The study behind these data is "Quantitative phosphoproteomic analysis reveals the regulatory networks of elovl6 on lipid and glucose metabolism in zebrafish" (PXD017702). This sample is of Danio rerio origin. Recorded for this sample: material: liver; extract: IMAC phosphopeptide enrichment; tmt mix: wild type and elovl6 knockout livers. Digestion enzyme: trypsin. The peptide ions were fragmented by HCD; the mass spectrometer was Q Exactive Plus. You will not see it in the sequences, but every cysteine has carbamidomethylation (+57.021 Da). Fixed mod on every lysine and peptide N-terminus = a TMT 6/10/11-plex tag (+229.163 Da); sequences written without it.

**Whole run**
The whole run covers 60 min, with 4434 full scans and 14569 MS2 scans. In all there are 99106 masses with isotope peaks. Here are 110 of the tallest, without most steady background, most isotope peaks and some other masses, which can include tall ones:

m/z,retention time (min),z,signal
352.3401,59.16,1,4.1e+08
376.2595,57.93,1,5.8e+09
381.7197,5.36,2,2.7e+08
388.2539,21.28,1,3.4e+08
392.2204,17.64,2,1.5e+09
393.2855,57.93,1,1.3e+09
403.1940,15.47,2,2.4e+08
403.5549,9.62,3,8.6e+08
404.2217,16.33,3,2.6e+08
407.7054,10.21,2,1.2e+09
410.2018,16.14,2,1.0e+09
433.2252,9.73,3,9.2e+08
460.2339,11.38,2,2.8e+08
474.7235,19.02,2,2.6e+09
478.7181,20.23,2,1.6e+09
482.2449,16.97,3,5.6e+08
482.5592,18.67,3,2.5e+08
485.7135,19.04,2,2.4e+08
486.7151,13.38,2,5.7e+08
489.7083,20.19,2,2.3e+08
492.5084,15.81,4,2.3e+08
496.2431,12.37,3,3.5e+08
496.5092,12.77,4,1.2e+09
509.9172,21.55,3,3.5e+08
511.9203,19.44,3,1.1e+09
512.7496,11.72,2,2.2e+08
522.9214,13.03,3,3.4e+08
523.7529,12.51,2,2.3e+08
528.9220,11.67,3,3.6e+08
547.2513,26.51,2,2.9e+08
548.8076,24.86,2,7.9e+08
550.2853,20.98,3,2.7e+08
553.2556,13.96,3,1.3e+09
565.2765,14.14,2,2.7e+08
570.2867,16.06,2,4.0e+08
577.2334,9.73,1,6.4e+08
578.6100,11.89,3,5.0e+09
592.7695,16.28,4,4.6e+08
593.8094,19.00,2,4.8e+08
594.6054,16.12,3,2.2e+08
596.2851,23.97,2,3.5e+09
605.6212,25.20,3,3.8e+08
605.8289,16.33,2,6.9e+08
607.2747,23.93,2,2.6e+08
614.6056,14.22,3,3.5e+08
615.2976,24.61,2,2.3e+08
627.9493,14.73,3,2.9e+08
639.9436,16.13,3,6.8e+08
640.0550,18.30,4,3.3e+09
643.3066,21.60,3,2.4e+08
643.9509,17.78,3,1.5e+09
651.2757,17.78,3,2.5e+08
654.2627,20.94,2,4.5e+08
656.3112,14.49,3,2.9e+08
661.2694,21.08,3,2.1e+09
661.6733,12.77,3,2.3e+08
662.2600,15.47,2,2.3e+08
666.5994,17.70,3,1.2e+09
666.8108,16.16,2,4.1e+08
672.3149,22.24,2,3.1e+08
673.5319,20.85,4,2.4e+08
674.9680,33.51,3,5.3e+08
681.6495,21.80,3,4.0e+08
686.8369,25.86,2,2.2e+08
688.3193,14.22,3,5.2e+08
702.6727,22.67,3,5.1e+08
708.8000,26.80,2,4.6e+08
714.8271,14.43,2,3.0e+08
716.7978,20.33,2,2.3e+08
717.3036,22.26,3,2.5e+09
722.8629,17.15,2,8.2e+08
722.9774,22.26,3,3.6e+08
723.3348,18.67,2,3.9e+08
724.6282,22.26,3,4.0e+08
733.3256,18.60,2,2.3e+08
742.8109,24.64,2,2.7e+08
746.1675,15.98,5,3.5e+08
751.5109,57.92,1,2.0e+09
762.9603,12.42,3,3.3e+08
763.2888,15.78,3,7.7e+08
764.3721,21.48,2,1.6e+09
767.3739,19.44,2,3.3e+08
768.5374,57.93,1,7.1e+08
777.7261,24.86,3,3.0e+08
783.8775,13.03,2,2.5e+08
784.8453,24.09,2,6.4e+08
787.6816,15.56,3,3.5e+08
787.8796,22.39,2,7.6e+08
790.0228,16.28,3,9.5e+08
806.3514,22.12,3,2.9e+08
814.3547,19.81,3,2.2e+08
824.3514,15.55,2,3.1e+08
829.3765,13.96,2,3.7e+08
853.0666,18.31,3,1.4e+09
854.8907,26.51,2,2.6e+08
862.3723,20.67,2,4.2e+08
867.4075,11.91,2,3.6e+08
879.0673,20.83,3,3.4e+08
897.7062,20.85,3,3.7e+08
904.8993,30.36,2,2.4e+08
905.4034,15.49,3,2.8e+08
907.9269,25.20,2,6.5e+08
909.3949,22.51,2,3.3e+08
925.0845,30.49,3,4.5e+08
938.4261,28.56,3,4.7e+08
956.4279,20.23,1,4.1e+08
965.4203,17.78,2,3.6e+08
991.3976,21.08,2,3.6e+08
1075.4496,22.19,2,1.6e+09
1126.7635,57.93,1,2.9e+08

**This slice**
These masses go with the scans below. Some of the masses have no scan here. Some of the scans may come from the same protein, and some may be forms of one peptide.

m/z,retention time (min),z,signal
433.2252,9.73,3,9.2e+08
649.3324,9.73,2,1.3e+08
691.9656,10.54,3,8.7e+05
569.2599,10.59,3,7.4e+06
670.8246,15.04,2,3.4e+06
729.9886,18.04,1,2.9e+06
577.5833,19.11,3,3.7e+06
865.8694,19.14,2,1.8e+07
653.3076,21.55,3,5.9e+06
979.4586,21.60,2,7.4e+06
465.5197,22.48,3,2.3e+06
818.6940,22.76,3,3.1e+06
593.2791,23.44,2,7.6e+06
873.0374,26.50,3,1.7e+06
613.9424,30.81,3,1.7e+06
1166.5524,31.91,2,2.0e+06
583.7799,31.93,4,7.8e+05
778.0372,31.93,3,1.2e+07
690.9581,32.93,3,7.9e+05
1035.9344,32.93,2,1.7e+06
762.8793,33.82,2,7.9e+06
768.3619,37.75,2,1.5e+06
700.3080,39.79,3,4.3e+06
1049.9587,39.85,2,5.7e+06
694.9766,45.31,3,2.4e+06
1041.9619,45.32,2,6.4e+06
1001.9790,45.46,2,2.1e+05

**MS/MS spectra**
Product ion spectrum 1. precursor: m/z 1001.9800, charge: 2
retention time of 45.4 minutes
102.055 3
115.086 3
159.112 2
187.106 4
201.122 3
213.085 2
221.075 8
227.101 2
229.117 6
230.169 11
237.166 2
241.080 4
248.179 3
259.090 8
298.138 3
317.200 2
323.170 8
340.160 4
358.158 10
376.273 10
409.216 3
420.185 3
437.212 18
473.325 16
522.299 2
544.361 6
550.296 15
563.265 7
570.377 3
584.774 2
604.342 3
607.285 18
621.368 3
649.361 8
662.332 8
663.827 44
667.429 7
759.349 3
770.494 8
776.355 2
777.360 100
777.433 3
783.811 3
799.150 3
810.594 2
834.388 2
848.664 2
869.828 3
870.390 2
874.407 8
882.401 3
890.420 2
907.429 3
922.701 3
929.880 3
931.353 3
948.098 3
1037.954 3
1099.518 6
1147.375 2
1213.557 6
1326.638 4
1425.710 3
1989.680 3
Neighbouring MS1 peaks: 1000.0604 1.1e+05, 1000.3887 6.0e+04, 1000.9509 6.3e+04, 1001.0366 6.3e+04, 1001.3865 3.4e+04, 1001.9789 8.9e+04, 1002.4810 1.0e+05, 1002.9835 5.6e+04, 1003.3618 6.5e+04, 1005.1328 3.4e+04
Putative peptide: SMDVDPPQNLVEEVSD 99%
Protein: GTPase IMAP family member 4 (gimap4, E7F496)
Assignments:
  102.055 immonium E
  221.075 y2
  230.169 cleaved tag
  317.200 b1
  323.170 PPQ internal
  340.160 PQN internal
  358.158 VEE internal
  437.212 PPQN internal
  550.296 PPQNL internal
  563.265 b3
  649.361 PPQNLV internal
  662.332 b4
  759.349 b5-18
  777.360 b5
  874.407 b6
  1099.518 b8
  1213.557 b9
  1326.638 b10
  1425.710 b11

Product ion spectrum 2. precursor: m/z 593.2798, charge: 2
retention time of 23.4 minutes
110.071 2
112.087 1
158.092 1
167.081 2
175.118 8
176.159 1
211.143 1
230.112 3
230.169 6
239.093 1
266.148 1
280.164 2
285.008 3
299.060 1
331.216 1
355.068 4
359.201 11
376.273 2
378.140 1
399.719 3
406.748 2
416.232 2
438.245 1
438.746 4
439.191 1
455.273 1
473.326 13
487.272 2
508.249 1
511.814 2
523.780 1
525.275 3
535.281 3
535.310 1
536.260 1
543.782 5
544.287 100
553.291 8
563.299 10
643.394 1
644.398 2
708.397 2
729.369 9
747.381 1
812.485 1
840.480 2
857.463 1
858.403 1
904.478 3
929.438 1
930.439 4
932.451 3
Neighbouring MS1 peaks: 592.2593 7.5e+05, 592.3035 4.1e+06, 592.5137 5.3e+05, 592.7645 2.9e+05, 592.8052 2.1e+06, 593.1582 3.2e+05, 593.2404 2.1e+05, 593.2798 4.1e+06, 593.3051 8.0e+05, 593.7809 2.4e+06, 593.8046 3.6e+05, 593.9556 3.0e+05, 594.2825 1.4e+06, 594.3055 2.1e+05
Putative peptide: no peptide assigned

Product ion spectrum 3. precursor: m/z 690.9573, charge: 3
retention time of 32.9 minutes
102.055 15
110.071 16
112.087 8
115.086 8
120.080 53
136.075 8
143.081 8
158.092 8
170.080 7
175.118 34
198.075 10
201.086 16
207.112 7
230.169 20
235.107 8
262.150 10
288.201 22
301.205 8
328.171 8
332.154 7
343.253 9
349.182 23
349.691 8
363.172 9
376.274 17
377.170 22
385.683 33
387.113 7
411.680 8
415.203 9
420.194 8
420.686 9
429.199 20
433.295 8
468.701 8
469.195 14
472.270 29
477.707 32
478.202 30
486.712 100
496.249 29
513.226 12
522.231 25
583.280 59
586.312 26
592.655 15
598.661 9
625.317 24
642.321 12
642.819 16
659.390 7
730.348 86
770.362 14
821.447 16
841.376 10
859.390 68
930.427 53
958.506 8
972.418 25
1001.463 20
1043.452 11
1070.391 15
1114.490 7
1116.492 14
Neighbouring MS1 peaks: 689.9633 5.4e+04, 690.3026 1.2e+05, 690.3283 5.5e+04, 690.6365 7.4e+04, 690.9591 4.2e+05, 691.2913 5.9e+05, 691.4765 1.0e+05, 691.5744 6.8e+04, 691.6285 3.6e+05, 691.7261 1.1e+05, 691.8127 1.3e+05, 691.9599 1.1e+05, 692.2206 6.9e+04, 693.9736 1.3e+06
Putative peptide: AGNNS[Phospho]DSDAAEFSFSSR 98%
Protein: XIAP-associated factor 1 (xaf1, F1QWG9)
Assignments:
  102.055 immonium E
  112.087 immonium R-17
  115.086 AA-28 internal
  120.080 immonium F
  143.081 AA internal
  158.092 y1-17
  175.118 y1
  201.086 AE internal
  207.112 FS-28 internal
  230.169 cleaved tag
  235.107 FS internal
  262.150 y2
  301.205 b1
  332.154 y3-17
  349.182 y3
  472.270 b3
  496.249 y4
  583.280 y5
  586.312 b4
  730.348 y6
  770.362 b6-98
  841.376 y7-18
  859.390 y7
  930.427 y8
  972.418 b8-98
  1001.463 y9
  1043.452 b9-98
  1070.391 b8
  1114.490 b10-98
  1116.492 y10

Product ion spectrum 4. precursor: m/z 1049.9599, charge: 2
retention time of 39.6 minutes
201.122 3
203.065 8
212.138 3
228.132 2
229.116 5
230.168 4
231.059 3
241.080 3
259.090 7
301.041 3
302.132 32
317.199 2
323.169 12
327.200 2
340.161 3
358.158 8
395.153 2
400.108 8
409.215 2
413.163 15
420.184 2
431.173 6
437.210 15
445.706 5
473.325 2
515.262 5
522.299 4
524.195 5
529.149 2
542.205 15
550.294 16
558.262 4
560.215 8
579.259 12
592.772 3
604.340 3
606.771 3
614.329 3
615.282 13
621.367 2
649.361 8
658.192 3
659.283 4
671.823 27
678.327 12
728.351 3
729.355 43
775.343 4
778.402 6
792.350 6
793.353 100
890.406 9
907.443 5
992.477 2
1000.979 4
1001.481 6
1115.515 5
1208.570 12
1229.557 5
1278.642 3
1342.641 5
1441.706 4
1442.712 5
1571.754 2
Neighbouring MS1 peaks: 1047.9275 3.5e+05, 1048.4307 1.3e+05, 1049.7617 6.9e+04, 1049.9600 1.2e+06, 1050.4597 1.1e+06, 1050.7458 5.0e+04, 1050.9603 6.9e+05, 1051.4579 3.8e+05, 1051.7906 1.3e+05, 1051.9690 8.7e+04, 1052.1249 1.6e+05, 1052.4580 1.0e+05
Putative peptide: SM[Oxidation]DVDPPQNLVEEVS[Phospho]D 99%
Protein: GTPase IMAP family member 4 (gimap4, E7F496)
Assignments:
  201.122 VE-28 internal
  203.065 y2-98
  228.132 NL internal
  229.116 VE internal
  230.168 cleaved tag
  241.080 EE-18 internal
  259.090 EE internal
  301.041 y2
  302.132 y3-98
  317.199 b1
  323.169 PPQ internal
  327.200 NLV internal
  340.161 PQN internal
  358.158 VEE internal
  400.108 y3
  431.173 y4-98
  437.210 PPQN internal
  515.262 b3-64
  529.149 y4
  550.294 PPQNL internal
  560.215 y5-98
  579.259 b3
  614.329 b4-64
  649.361 PPQNLV internal
  658.192 y5
  659.283 y6-98
  678.327 b4
  729.355 b5-64
  775.343 b5-18
  793.353 b5
  890.406 b6
  1115.515 b8
  1208.570 y11-98
  1229.557 b9
  1278.642 b10-64
  1342.641 b10
  1441.706 b11
  1442.712 b11 13C

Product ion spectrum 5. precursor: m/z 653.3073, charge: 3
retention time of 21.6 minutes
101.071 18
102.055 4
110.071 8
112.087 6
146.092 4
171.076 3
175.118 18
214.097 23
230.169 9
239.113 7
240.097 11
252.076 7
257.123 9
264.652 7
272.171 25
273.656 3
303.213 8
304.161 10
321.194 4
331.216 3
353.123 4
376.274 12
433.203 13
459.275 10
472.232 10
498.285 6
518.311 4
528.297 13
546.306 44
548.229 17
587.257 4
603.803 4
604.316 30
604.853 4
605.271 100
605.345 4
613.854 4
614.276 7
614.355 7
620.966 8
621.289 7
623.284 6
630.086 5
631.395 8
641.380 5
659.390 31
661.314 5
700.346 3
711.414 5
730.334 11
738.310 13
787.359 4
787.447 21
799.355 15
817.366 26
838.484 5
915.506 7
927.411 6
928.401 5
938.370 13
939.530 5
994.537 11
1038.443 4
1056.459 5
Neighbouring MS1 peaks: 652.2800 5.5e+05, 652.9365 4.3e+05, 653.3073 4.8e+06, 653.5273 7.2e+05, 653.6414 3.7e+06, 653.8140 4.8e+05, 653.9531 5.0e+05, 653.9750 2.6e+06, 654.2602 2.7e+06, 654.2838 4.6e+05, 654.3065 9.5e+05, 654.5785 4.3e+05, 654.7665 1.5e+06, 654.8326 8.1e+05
Putative peptide: TQSLQQQSS[Phospho]IDEER 85% or TQSLQQQS[Phospho]SIDEER 10%
The doubt is over which residue is modified.
Protein: Rho GTPase-activating protein 45 isoform X1 (arhgap45b, A0A8M2BHU6)
Assignments (top candidate):
  101.071 immonium Q
  102.055 immonium E
  112.087 immonium R-17
  175.118 y1
  230.169 cleaved tag
  304.161 y2
  331.216 b1
  433.203 y3
  459.275 b2
  518.311 a3
  528.297 b3-18
  546.306 b3
  548.229 y4
  631.395 a4
  641.380 b4-18
  659.390 b4
  661.314 y5
  730.334 y6-98
  787.447 b5
  817.366 y7-98
  915.506 b6

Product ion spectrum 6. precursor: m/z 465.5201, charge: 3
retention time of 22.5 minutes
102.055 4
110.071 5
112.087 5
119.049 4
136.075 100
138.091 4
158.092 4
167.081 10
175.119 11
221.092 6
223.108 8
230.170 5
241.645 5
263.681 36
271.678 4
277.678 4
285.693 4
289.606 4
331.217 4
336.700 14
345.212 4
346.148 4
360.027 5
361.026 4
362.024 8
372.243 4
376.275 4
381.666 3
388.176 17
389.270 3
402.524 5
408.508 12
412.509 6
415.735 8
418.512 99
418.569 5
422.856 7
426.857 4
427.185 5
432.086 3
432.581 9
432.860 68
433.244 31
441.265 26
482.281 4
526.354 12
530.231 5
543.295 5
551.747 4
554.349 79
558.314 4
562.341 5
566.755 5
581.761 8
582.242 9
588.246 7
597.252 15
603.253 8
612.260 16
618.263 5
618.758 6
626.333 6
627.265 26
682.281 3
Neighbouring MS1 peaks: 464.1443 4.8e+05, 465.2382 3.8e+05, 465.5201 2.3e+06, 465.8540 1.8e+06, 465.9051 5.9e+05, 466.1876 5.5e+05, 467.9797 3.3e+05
Putative peptide: no peptide assigned

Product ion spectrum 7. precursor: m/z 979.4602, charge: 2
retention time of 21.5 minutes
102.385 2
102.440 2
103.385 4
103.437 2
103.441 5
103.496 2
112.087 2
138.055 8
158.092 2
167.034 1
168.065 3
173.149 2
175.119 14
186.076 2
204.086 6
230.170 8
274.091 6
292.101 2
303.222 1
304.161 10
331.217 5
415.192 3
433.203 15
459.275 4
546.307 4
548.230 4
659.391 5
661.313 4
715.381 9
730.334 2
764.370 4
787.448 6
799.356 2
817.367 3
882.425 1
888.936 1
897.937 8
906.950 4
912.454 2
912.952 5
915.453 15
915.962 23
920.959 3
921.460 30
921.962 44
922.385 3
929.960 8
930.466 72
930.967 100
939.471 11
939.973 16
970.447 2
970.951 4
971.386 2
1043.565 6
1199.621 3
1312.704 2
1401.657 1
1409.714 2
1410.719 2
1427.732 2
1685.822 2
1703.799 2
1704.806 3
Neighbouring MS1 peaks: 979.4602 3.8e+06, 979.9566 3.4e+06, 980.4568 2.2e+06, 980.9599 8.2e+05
The same neutral mass as scan 5, at another charge and at about the same time. Recurring here: scan 5's b3, b4, b5, y1, y2, y3, y4 and y5.
Putative peptide: TQSLQQQSS[Phospho]IDEER 85% or TQSLQQQS[Phospho]SIDEER 10%
The doubt is over which residue is modified.
Protein: Rho GTPase-activating protein 45 isoform X1 (arhgap45b, A0A8M2BHU6)
Assignments (top candidate):
  112.087 immonium R-17
  158.092 y1-17
  175.119 y1
  230.170 cleaved tag
  303.222 a1
  304.161 y2
  331.217 b1
  415.192 y3-18
  433.203 y3
  459.275 b2
  546.307 b3
  548.230 y4
  659.391 b4
  661.313 y5
  730.334 y6-98
  787.448 b5
  817.367 y7-98
  930.466 precursor-98(2+)
  930.967 precursor-98(2+) 13C
  970.447 precursor-18(2+)
  970.951 precursor-18(2+) 13C
  1043.565 b7
  1199.621 b9-98
  1312.704 b10-98
  1401.657 y12-98
  1427.732 b11-98
  1685.822 b13-98

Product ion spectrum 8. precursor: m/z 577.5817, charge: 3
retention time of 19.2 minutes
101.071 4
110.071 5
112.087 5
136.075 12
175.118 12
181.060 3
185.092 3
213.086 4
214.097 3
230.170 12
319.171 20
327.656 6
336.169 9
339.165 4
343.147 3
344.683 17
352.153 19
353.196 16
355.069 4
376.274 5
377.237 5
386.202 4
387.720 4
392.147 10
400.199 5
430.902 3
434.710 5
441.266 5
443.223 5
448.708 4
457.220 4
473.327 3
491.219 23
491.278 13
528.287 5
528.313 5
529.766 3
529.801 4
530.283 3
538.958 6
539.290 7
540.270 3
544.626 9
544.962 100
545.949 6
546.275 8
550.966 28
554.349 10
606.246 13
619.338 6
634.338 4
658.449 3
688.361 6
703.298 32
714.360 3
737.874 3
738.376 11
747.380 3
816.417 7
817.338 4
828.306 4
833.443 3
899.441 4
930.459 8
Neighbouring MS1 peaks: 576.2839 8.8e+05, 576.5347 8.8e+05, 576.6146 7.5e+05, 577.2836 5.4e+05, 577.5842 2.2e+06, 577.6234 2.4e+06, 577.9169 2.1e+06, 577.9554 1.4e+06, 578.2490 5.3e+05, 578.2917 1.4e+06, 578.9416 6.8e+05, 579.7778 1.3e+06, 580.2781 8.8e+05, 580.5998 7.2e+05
Putative peptide: FNQS[Phospho]QNPDGDGSR 99%
Protein: Transferrin receptor protein 1 (tfr1b, A0AB32TIL0)
Assignments:
  101.071 immonium Q
  112.087 immonium R-17
  175.118 y1
  230.170 cleaved tag
  319.171 y3
  343.147 y7-18(2+)
  352.153 y7(2+)
  377.237 b1
  491.219 y5
  491.278 b2
  606.246 y6
  619.338 b3
  688.361 b4-98
  703.298 y7
  816.417 b5-98
  817.338 y8
  930.459 b6-98

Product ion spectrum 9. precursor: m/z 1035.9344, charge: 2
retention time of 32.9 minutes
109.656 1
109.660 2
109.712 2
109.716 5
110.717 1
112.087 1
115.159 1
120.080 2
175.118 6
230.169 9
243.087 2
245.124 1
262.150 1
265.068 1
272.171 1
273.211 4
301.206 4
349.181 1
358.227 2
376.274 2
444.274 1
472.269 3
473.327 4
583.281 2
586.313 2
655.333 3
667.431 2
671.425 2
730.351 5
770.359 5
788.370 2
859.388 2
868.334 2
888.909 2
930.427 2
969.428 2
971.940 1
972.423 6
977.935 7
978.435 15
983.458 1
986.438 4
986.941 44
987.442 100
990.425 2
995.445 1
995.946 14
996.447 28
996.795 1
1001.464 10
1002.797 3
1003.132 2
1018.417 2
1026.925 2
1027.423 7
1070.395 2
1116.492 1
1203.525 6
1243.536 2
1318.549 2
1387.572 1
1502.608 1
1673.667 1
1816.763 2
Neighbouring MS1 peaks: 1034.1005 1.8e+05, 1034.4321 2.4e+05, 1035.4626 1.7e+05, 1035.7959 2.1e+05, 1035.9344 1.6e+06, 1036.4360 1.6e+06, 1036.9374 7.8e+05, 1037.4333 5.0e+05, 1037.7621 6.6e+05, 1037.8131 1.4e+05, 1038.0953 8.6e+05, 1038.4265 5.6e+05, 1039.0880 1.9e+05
The same neutral mass as scan 3, at another charge and at about the same time. Recurring here: scan 3's y2, y3, y5, y6, y7, y8, y9 and y10.
Putative peptide: AGNNS[Phospho]DSDAAEFSFSSR 99%
Protein: XIAP-associated factor 1 (xaf1, F1QWG9)
Assignments:
  112.087 immonium R-17
  120.080 immonium F
  175.118 y1
  230.169 cleaved tag
  245.124 y2-17
  262.150 y2
  273.211 a1
  301.206 b1
  349.181 y3
  358.227 b2
  444.274 a3
  472.269 b3
  583.281 y5
  586.313 b4
  655.333 b5-98
  730.351 y6
  770.359 b6-98
  859.388 y7
  868.334 b6
  930.427 y8
  972.423 b8-98
  983.458 y9-18
  986.941 precursor-98(2+)
  987.442 precursor-98(2+) 13C
  1001.464 y9
  1026.925 precursor-18(2+)
  1027.423 precursor-17(2+)
  1070.395 b8
  1116.492 y10
  1203.525 y11
  1243.536 b11-98
  1318.549 y12
  1387.572 y13-98

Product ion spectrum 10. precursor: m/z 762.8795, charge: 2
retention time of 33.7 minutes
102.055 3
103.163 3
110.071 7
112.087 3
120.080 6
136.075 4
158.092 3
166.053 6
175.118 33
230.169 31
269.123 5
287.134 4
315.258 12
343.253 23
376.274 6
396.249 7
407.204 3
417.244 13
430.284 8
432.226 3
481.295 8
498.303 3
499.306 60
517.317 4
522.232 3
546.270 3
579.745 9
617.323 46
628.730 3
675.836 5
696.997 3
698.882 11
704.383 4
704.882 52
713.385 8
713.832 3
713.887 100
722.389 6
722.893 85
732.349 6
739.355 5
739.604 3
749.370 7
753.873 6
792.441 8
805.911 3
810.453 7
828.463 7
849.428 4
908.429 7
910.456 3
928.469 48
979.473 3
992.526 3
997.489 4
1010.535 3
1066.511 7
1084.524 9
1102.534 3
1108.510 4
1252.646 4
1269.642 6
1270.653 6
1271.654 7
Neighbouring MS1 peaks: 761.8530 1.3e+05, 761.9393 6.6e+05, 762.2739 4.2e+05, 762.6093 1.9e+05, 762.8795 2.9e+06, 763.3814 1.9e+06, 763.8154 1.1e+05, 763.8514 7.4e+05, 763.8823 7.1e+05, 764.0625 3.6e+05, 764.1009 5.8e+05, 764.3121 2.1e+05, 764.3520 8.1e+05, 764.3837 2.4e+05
Putative peptide: LSS[Phospho]PVDAEIER 99%
Protein: LIM domain kinase 2 isoform X1 (limk2, A0AC58JIB7)
Assignments:
  102.055 immonium E
  112.087 immonium R-17
  158.092 y1-17
  175.118 y1
  230.169 cleaved tag
  287.134 y2-17
  315.258 a1
  343.253 b1
  407.204 y7-18(2+)
  417.244 y3
  430.284 b2
  499.306 b3-98
  617.323 y5
  713.887 precursor-98(2+)
  732.349 y6
  753.873 precursor-18(2+)
  810.453 b6-98
  908.429 b6
  910.456 y8-18
  928.469 y8
  979.473 b7
  997.489 y9-98
  1010.535 b8-98
  1084.524 y10-98
  1108.510 b8
  1252.646 b10-98

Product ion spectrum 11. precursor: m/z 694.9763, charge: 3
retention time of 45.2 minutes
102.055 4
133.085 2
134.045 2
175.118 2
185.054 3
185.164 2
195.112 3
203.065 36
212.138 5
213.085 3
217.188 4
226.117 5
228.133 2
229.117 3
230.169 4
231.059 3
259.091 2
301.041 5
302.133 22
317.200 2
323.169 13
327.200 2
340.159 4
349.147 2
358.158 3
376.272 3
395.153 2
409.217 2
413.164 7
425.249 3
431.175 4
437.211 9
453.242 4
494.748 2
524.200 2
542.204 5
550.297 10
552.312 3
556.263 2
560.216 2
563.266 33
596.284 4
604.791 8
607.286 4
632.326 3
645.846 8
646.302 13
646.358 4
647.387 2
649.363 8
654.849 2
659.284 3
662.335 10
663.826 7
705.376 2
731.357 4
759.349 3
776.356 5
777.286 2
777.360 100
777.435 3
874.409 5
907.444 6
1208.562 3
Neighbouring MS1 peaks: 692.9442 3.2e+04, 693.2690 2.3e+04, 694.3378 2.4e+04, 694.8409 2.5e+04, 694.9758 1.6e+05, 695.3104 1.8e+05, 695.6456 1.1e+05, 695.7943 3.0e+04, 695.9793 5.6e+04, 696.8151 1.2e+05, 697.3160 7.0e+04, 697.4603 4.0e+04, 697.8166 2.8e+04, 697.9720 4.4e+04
Relative to scan 4, the neutral mass is about 16.00 Da lighter. The peaks in common include scan 4's b1 and y2. Moved by the same mass: that scan's b3 to 563.266, b4 to 662.335, b5 to 777.360, b6 to 874.409.
Putative peptide: SMDVDPPQNLVEEVS[Phospho]D 99%
Protein: GTPase IMAP family member 4 (gimap4, E7F496)
Assignments:
  102.055 immonium E
  134.045 y1
  195.112 PP internal
  203.065 y2-98
  213.085 DP internal
  226.117 PQ internal
  228.133 NL internal
  229.117 VE internal
  230.169 cleaved tag
  259.091 EE internal
  301.041 y2
  302.133 y3-98
  317.200 b1
  323.169 PPQ internal
  327.200 NLV internal
  340.159 PQN internal
  358.158 VEE internal
  431.175 y4-98
  437.211 PPQN internal
  453.242 PQNL internal
  550.297 PPQNL internal
  552.312 PQNLV internal
  560.216 y5-98
  563.266 b3
  649.363 PPQNLV internal
  659.284 y6-98
  662.335 b4
  759.349 b5-18
  777.360 b5
  874.409 b6
  1208.562 y11-98

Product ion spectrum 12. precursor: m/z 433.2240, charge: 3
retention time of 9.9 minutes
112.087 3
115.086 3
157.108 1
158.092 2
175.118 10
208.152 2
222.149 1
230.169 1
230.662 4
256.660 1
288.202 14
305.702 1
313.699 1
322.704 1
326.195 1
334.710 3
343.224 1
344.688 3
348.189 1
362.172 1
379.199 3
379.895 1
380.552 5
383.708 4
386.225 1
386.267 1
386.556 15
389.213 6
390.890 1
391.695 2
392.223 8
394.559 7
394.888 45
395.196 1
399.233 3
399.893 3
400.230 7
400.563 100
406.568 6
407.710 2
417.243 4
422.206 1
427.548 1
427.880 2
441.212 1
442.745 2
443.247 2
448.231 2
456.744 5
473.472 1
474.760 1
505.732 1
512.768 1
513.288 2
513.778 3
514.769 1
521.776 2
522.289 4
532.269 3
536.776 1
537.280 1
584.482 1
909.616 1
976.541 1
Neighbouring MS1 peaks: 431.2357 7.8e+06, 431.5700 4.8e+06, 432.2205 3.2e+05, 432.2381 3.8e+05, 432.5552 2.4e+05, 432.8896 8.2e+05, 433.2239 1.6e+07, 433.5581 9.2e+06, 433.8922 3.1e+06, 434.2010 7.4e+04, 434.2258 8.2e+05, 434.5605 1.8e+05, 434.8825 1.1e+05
Putative peptide: ILT[Phospho]EDEIR 40%
Protein: Major histocompatibility complex class I UKA isoform X1 (mhc1uka, A0AC58HZ21), if the peptide is right
Assignments:
  112.087 immonium R-17
  157.108 y1-18
  158.092 y1-17
  175.118 y1
  230.169 cleaved tag
  288.202 y2
  399.233 y3-18
  400.563 precursor-98(3+)
  417.243 y3
  427.548 precursor-17(3+)
  532.269 y4

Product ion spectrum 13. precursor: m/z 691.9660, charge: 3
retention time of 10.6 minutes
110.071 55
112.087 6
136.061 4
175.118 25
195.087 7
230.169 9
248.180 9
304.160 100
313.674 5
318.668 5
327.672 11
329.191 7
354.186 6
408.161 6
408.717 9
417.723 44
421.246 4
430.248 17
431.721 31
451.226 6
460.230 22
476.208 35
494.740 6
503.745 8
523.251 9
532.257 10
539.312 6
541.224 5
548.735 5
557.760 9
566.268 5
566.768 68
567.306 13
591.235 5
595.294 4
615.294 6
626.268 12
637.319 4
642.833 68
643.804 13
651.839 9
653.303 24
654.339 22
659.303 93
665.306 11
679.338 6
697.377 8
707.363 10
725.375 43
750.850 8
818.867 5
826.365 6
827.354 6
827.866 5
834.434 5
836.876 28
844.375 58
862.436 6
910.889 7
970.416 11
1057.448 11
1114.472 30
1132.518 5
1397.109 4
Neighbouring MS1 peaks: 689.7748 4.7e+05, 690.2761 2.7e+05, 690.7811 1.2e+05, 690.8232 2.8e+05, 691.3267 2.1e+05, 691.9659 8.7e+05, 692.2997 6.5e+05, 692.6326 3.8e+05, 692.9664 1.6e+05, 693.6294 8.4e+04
Putative peptide: AEHSAHGSGS[Phospho]PGVDGDER 98%
Protein: Zinc finger protein 341 (znf341, A0A0R4IQE7)
Assignments:
  110.071 immonium H
  112.087 immonium R-17
  175.118 y1
  195.087 HG internal
  230.169 cleaved tag
  304.160 y2
  318.668 b4-18(2+)
  327.672 b4(2+)
  354.186 b5-18(2+)
  430.248 b2
  431.721 b6(2+)
  451.226 b7-18(2+)
  460.230 b7(2+)
  476.208 y4
  494.740 b8-18(2+)
  503.745 b8(2+)
  523.251 b9-18(2+)
  532.257 b9(2+)
  539.312 a3
  541.224 PGVDGD internal
  566.768 b10-98(2+)
  567.306 b3
  591.235 y5
  615.294 b11-98(2+)
  626.268 y13-98(2+)
  643.804 b12-98(2+)
  654.339 b4
  659.303 precursor-98(3+)
  697.377 a5
  707.363 b5-18
  725.375 b5
  750.850 b14-98(2+)
  826.365 y8-18
  827.354 y8-17
  834.434 a6
  836.876 b16-98(2+)
  844.375 y8
  862.436 b6
  970.416 y10-98
  1057.448 y11-98
  1114.472 y12-98
  1132.518 b10-98

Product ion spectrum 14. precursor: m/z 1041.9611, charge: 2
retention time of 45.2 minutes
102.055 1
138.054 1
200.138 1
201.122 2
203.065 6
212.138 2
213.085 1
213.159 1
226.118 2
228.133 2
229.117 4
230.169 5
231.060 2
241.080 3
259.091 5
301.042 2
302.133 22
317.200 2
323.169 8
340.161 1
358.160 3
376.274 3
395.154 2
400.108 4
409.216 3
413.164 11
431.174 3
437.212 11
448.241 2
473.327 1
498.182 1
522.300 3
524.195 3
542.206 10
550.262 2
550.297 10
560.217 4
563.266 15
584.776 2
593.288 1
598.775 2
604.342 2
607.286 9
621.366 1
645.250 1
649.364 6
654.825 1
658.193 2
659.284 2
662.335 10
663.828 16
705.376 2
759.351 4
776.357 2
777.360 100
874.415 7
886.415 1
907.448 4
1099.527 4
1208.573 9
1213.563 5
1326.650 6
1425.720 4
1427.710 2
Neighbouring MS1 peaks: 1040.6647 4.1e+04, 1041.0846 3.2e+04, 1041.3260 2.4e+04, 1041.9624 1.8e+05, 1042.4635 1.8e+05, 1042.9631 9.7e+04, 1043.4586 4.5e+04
The same neutral mass as scan 11, in a different charge state and at about the same time. Shared peaks include that scan's b1, b3, b4, b5, b6 and y2.
Putative peptide: SMDVDPPQNLVEEVS[Phospho]D 99%
Protein: GTPase IMAP family member 4 (gimap4, E7F496)
Assignments:
  102.055 immonium E
  200.138 NL-28 internal
  201.122 VE-28 internal
  203.065 y2-98
  213.085 DP internal
  213.159 LV internal
  226.118 PQ internal
  228.133 NL internal
  229.117 VE internal
  230.169 cleaved tag
  241.080 EE-18 internal
  259.091 EE internal
  301.042 y2
  302.133 y3-98
  317.200 b1
  323.169 PPQ internal
  340.161 PQN internal
  358.160 VEE internal
  400.108 y3
  431.174 y4-98
  437.212 PPQN internal
  448.241 b2
  550.297 PPQNL internal
  560.217 y5-98
  563.266 b3
  649.364 PPQNLV internal
  658.193 y5
  659.284 y6-98
  662.335 b4
  759.351 b5-18
  777.360 b5
  874.415 b6
  886.415 y8-98
  1099.527 b8
  1208.573 y11-98
  1213.563 b9
  1326.650 b10
  1425.720 b11

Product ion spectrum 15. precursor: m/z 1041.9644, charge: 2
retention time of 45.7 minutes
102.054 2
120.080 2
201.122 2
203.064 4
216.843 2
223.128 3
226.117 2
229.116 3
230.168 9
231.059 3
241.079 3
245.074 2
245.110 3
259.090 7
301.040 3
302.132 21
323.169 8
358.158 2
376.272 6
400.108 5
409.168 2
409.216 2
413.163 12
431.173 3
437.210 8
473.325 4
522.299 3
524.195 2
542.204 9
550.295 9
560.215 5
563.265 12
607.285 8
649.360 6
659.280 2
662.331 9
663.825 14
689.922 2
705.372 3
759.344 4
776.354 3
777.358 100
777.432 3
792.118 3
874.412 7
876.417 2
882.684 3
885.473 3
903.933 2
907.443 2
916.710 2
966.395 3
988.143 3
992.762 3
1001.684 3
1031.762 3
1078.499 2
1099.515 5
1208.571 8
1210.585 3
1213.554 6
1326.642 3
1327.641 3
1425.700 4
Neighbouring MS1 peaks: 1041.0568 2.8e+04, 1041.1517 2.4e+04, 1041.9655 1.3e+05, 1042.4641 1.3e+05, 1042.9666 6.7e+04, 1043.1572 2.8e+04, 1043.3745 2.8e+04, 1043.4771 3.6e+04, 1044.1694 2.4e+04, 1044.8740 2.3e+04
The same precursor as scan 14. Recurring here: that scan's b5, b6, b8, b9, b10, b11, y2 and y3.
Putative peptide: SMDVDPPQNLVEEVS[Phospho]D 99%
Protein: GTPase IMAP family member 4 (gimap4, E7F496)
Assignments:
  102.054 immonium E
  201.122 VE-28 internal
  203.064 y2-98
  226.117 PQ internal
  229.116 VE internal
  230.168 cleaved tag
  241.079 EE-18 internal
  259.090 EE internal
  301.040 y2
  302.132 y3-98
  323.169 PPQ internal
  358.158 VEE internal
  400.108 y3
  431.173 y4-98
  437.210 PPQN internal
  550.295 PPQNL internal
  560.215 y5-98
  563.265 b3
  649.360 PPQNLV internal
  659.280 y6-98
  662.331 b4
  759.344 b5-18
  777.358 b5
  874.412 b6
  1099.515 b8
  1208.571 y11-98
  1213.554 b9
  1326.642 b10
  1327.641 b10 13C
  1425.700 b11

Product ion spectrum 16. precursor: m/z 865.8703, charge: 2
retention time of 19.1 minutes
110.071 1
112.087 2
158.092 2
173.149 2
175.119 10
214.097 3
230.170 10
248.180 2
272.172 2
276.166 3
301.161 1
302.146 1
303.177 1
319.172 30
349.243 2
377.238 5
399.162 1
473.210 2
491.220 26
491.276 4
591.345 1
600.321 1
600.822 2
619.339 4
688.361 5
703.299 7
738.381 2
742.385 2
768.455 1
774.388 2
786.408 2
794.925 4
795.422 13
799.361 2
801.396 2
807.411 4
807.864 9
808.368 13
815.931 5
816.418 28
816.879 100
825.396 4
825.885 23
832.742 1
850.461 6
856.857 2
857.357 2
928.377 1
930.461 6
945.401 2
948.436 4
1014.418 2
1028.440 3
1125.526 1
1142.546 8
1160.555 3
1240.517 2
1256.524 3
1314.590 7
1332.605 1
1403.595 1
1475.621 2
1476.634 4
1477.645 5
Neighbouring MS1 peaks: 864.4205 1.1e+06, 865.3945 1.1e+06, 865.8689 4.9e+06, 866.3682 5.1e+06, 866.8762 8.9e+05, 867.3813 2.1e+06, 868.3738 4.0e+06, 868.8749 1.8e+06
The same neutral mass as scan 8, at another charge and at about the same time. Recurring here: scan 8's b1, b2, b3, y1, y3, y5 and y7.
Putative peptide: FNQS[Phospho]QNPDGDGSR 99%
Protein: Transferrin receptor protein 1 (tfr1b, A0AB32TIL0)
Assignments:
  112.087 immonium R-17
  158.092 y1-17
  175.119 y1
  230.170 cleaved tag
  301.161 y3-18
  302.146 y3-17
  319.172 y3
  349.243 a1
  377.238 b1
  491.220 y5
  491.276 b2
  591.345 a3
  619.339 b3
  688.361 b4-98
  703.299 y7
  816.418 b5-98
  816.879 precursor-98(2+)
  856.857 precursor-18(2+)
  857.357 precursor-17(2+)
  928.377 y9-17
  930.461 b6-98
  945.401 y9
  1014.418 y10-98
  1028.440 b6
  1142.546 b8-98
  1240.517 b8
  1256.524 y12-98
  1314.590 b10-98

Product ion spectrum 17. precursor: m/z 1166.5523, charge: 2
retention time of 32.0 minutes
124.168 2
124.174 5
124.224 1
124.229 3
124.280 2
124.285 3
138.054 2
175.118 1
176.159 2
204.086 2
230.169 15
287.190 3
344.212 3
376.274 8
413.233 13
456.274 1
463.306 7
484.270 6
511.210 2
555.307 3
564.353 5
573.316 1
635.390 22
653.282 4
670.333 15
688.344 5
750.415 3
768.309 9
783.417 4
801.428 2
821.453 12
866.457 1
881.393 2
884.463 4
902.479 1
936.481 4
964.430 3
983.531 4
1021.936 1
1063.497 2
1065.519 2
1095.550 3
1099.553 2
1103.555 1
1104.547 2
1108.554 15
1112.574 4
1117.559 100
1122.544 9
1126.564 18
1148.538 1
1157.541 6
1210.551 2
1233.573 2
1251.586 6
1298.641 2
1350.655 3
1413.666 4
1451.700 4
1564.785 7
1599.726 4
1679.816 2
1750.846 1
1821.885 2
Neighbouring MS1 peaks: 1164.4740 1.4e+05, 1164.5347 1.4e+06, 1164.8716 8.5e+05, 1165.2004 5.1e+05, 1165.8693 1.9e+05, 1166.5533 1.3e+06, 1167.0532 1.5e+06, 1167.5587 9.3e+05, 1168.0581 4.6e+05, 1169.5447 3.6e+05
Putative peptide: GGS[Phospho]AADLTVEGEDADATSK 99%
Protein: AHNAK nucleoprotein (ahnak, F1QZ50)
Assignments:
  230.169 cleaved tag
  287.190 b1
  344.212 b2
  376.274 y1
  413.233 b3-98
  463.306 y2
  484.270 b4-98
  511.210 b3
  555.307 b5-98
  564.353 y3
  635.390 y4
  653.282 b5
  670.333 b6-98
  750.415 y5
  768.309 b6
  783.417 b7-98
  821.453 y6
  881.393 b7
  884.463 b8-98
  936.481 y7
  964.430 b8-18
  983.531 b9-98
  1063.497 b9-18
  1065.519 y8
  1112.574 b10-98
  1117.559 precursor-98(2+)
  1122.544 y9
  1157.541 precursor-18(2+)
  1210.551 b10
  1233.573 y10-18
  1251.586 y10
  1298.641 b12-98
  1350.655 y11
  1413.666 b13-98
  1451.700 y12
  1564.785 y13
  1599.726 b15-98
  1679.816 y14
  1750.846 y15
  1821.885 y16

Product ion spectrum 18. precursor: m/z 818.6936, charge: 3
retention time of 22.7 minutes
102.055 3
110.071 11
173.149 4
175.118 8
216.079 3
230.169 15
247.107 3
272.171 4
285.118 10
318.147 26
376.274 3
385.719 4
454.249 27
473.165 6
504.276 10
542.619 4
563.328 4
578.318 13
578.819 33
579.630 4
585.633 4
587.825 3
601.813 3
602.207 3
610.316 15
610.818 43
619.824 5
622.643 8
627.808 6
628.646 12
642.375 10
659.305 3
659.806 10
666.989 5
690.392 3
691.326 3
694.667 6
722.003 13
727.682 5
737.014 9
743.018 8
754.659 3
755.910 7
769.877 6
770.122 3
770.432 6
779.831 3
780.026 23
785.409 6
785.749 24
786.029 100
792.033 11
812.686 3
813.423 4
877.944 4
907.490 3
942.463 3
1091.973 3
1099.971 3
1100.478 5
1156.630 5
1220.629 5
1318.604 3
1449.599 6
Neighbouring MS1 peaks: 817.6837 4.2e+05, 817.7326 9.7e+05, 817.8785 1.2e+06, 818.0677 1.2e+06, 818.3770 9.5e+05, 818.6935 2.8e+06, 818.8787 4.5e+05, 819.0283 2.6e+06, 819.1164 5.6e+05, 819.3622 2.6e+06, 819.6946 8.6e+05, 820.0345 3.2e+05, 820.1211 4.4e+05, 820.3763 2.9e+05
Putative peptide: unknown

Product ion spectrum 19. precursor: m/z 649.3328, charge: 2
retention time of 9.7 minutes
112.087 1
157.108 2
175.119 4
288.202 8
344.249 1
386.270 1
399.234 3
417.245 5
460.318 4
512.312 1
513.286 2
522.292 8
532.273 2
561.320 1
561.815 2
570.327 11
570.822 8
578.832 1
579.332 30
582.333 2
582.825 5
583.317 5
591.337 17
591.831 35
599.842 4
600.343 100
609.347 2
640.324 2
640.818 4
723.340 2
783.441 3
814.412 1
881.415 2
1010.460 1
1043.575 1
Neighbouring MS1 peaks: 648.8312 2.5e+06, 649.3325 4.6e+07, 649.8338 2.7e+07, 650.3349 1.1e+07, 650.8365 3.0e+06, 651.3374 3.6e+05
Putative peptide: ILT[Phospho]EDEIR 60%
Protein: Major histocompatibility complex class I UKA isoform X1 (mhc1uka, A0AC58HZ21), if the peptide is right
Assignments:
  112.087 immonium R-17
  157.108 y1-18
  175.119 y1
  288.202 y2
  399.234 y3-18
  417.245 y3
  532.273 y4
  600.343 precursor-98(2+)
  640.324 precursor-18(2+)
  640.818 precursor-17(2+)
  783.441 b5-98
  881.415 b5
  1010.460 b6

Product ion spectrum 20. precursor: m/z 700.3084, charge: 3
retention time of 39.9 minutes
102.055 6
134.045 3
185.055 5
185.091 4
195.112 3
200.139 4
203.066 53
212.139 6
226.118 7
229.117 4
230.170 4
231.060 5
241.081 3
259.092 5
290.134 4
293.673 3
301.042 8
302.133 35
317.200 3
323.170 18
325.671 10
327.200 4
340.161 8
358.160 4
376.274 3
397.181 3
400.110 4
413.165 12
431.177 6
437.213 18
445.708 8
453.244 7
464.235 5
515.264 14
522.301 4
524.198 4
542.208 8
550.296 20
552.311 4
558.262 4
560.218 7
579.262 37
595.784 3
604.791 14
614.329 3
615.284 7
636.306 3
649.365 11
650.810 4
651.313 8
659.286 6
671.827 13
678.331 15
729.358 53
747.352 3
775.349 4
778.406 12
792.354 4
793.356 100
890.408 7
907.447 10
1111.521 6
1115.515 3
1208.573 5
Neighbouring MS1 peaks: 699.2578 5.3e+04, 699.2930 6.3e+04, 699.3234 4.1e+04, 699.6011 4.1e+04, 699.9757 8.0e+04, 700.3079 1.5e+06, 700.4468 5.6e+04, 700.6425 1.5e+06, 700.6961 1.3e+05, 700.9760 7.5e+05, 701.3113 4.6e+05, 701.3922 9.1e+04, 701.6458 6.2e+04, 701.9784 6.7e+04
The same neutral mass as scan 4, in a different charge state and at about the same time. The peaks in common include that scan's b1, b3, b4, b5, b6, b8, y2 and y3.
Putative peptide: SM[Oxidation]DVDPPQNLVEEVS[Phospho]D 99%
Protein: GTPase IMAP family member 4 (gimap4, E7F496)
Assignments:
  102.055 immonium E
  134.045 y1
  195.112 PP internal
  203.066 y2-98
  226.118 PQ internal
  229.117 VE internal
  230.170 cleaved tag
  241.081 EE-18 internal
  259.092 EE internal
  301.042 y2
  302.133 y3-98
  317.200 b1
  323.170 PPQ internal
  327.200 NLV internal
  340.161 PQN internal
  358.160 VEE internal
  400.110 y3
  431.177 y4-98
  437.213 PPQN internal
  453.244 PQNL internal
  464.235 b2
  515.264 b3-64
  550.296 PPQNL internal
  552.311 PQNLV internal
  560.218 y5-98
  579.262 b3
  614.329 b4-64
  649.365 PPQNLV internal
  659.286 y6-98
  678.331 b4
  729.358 b5-64
  775.349 b5-18
  793.356 b5
  890.408 b6
  1111.521 y10-98
  1115.515 b8
  1208.573 y11-98

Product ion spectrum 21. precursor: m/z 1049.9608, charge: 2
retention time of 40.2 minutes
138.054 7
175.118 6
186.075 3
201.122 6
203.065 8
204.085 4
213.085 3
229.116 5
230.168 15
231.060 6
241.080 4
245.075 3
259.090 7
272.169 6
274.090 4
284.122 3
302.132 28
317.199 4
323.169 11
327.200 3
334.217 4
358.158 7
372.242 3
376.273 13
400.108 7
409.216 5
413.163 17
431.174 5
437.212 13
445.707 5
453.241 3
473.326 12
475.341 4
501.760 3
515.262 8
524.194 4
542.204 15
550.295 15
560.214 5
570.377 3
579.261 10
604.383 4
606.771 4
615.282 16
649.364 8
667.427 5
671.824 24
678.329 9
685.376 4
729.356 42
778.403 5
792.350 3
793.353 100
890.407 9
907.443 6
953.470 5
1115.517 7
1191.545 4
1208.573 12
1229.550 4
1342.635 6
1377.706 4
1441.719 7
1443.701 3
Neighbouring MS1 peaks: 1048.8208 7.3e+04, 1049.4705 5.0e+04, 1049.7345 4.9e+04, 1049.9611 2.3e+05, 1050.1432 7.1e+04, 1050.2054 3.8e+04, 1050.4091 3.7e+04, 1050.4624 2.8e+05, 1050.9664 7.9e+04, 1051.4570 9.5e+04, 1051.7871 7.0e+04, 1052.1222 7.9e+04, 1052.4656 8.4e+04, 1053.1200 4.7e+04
Same precursor as scan 4. The peaks in common include scan 4's b4, b5, b6, b8, b9, b10, b11 and y3.
Putative peptide: SM[Oxidation]DVDPPQNLVEEVS[Phospho]D 99%
Protein: GTPase IMAP family member 4 (gimap4, E7F496)
Assignments:
  203.065 y2-98
  230.168 cleaved tag
  302.132 y3-98
  317.199 b1
  323.169 PPQ internal
  327.200 NLV internal
  358.158 VEE internal
  400.108 y3
  431.174 y4-98
  437.212 PPQN internal
  453.241 PQNL internal
  515.262 b3-64
  550.295 PPQNL internal
  560.214 y5-98
  579.261 b3
  649.364 PPQNLV internal
  678.329 b4
  729.356 b5-64
  793.353 b5
  890.407 b6
  1115.517 b8
  1208.573 y11-98
  1229.550 b9
  1342.635 b10
  1377.706 b11-64
  1441.719 b11

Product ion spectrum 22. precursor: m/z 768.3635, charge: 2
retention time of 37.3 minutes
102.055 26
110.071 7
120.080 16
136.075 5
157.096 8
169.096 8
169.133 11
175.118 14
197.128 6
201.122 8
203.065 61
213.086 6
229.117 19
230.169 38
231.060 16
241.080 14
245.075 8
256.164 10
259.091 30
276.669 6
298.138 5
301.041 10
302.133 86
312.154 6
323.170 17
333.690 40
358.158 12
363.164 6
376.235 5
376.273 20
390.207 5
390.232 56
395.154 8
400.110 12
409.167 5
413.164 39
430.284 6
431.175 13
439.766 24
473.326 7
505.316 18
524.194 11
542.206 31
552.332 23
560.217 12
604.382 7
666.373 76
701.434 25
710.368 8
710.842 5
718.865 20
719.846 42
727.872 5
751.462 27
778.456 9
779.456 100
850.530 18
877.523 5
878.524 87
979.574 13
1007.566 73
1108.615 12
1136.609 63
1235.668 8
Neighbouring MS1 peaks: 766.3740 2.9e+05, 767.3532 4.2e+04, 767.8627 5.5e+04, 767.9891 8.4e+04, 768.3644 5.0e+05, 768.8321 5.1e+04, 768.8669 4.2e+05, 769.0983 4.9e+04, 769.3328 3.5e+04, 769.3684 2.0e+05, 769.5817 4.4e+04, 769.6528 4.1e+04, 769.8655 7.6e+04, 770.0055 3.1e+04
Relative to scan 14, the neutral mass is about 547.20 Da lighter. The peaks in common include scan 14's y2 and y3. Moved by the same mass: that scan's b8 to 552.332 (b3 here), b9 to 666.373 (b4 here), b10 to 779.456 (b5 here), b11 to 878.524 (b6 here).
Putative peptide: PPQNLVEEVS[Phospho]D 99%
Protein: GTPase IMAP family member 4 (gimap4, E7F496)
Assignments:
  102.055 immonium E
  201.122 VE-28 internal
  203.065 y2-98
  229.117 VE internal
  230.169 cleaved tag
  241.080 EE-18 internal
  259.091 EE internal
  301.041 y2
  302.133 y3-98
  358.158 VEE internal
  400.110 y3
  431.175 y4-98
  552.332 b3
  560.217 y5-98
  666.373 b4
  751.462 a5
  779.456 b5
  850.530 a6
  878.524 b6
  979.574 a7
  1007.566 b7
  1108.615 a8
  1136.609 b8
  1235.668 b9

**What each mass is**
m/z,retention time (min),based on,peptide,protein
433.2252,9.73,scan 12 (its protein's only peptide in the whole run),ILT[Phospho]EDEIR (only a guess),"mhc1uka, if the peptide is right (rests on one peptide)"
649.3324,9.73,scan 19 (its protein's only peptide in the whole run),ILT[Phospho]EDEIR (uncertain),"mhc1uka, if the peptide is right (rests on one peptide)"
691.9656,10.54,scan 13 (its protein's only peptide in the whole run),AEHSAHGSGS[Phospho]PGVDGDER,znf341 (rests on one peptide)
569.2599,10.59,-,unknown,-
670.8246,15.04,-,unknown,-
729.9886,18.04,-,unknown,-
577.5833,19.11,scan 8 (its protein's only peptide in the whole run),FNQS[Phospho]QNPDGDGSR,tfr1b (rests on one peptide)
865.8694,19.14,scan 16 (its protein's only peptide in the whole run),FNQS[Phospho]QNPDGDGSR,tfr1b (rests on one peptide)
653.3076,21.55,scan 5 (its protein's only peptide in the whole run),TQSLQQQSS[Phospho]IDEER (site uncertain),arhgap45b (rests on one peptide)
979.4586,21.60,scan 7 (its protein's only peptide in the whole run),TQSLQQQSS[Phospho]IDEER (site uncertain),arhgap45b (rests on one peptide)
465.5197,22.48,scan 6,unknown,-
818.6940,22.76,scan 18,unknown,-
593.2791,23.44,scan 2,unknown,-
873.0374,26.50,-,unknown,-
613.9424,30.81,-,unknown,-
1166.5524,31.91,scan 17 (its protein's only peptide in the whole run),GGS[Phospho]AADLTVEGEDADATSK,ahnak (rests on one peptide)
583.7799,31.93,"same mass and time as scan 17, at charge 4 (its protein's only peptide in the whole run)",GGS[Phospho]AADLTVEGEDADATSK,ahnak (rests on one peptide)
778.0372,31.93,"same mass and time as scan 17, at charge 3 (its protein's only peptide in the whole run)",GGS[Phospho]AADLTVEGEDADATSK,ahnak (rests on one peptide)
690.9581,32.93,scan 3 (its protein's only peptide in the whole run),AGNNS[Phospho]DSDAAEFSFSSR,xaf1 (rests on one peptide)
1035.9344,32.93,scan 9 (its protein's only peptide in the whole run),AGNNS[Phospho]DSDAAEFSFSSR,xaf1 (rests on one peptide)
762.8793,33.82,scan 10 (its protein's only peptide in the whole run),LSS[Phospho]PVDAEIER,limk2 (rests on one peptide)
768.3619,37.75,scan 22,PPQNLVEEVS[Phospho]D,gimap4
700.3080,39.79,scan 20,SM[Oxidation]DVDPPQNLVEEVS[Phospho]D,gimap4
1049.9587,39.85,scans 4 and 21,SM[Oxidation]DVDPPQNLVEEVS[Phospho]D,gimap4
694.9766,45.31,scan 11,SMDVDPPQNLVEEVS[Phospho]D,gimap4
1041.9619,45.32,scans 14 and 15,SMDVDPPQNLVEEVS[Phospho]D,gimap4
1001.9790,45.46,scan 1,SMDVDPPQNLVEEVSD,gimap4

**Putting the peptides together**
- Scans 1, 4, 11, 14, 15, 20, 21 and 22: 2 peptides of GTPase IMAP family member 4 (gimap4, E7F496). These scans cover residues 263-278 of its 278 residues.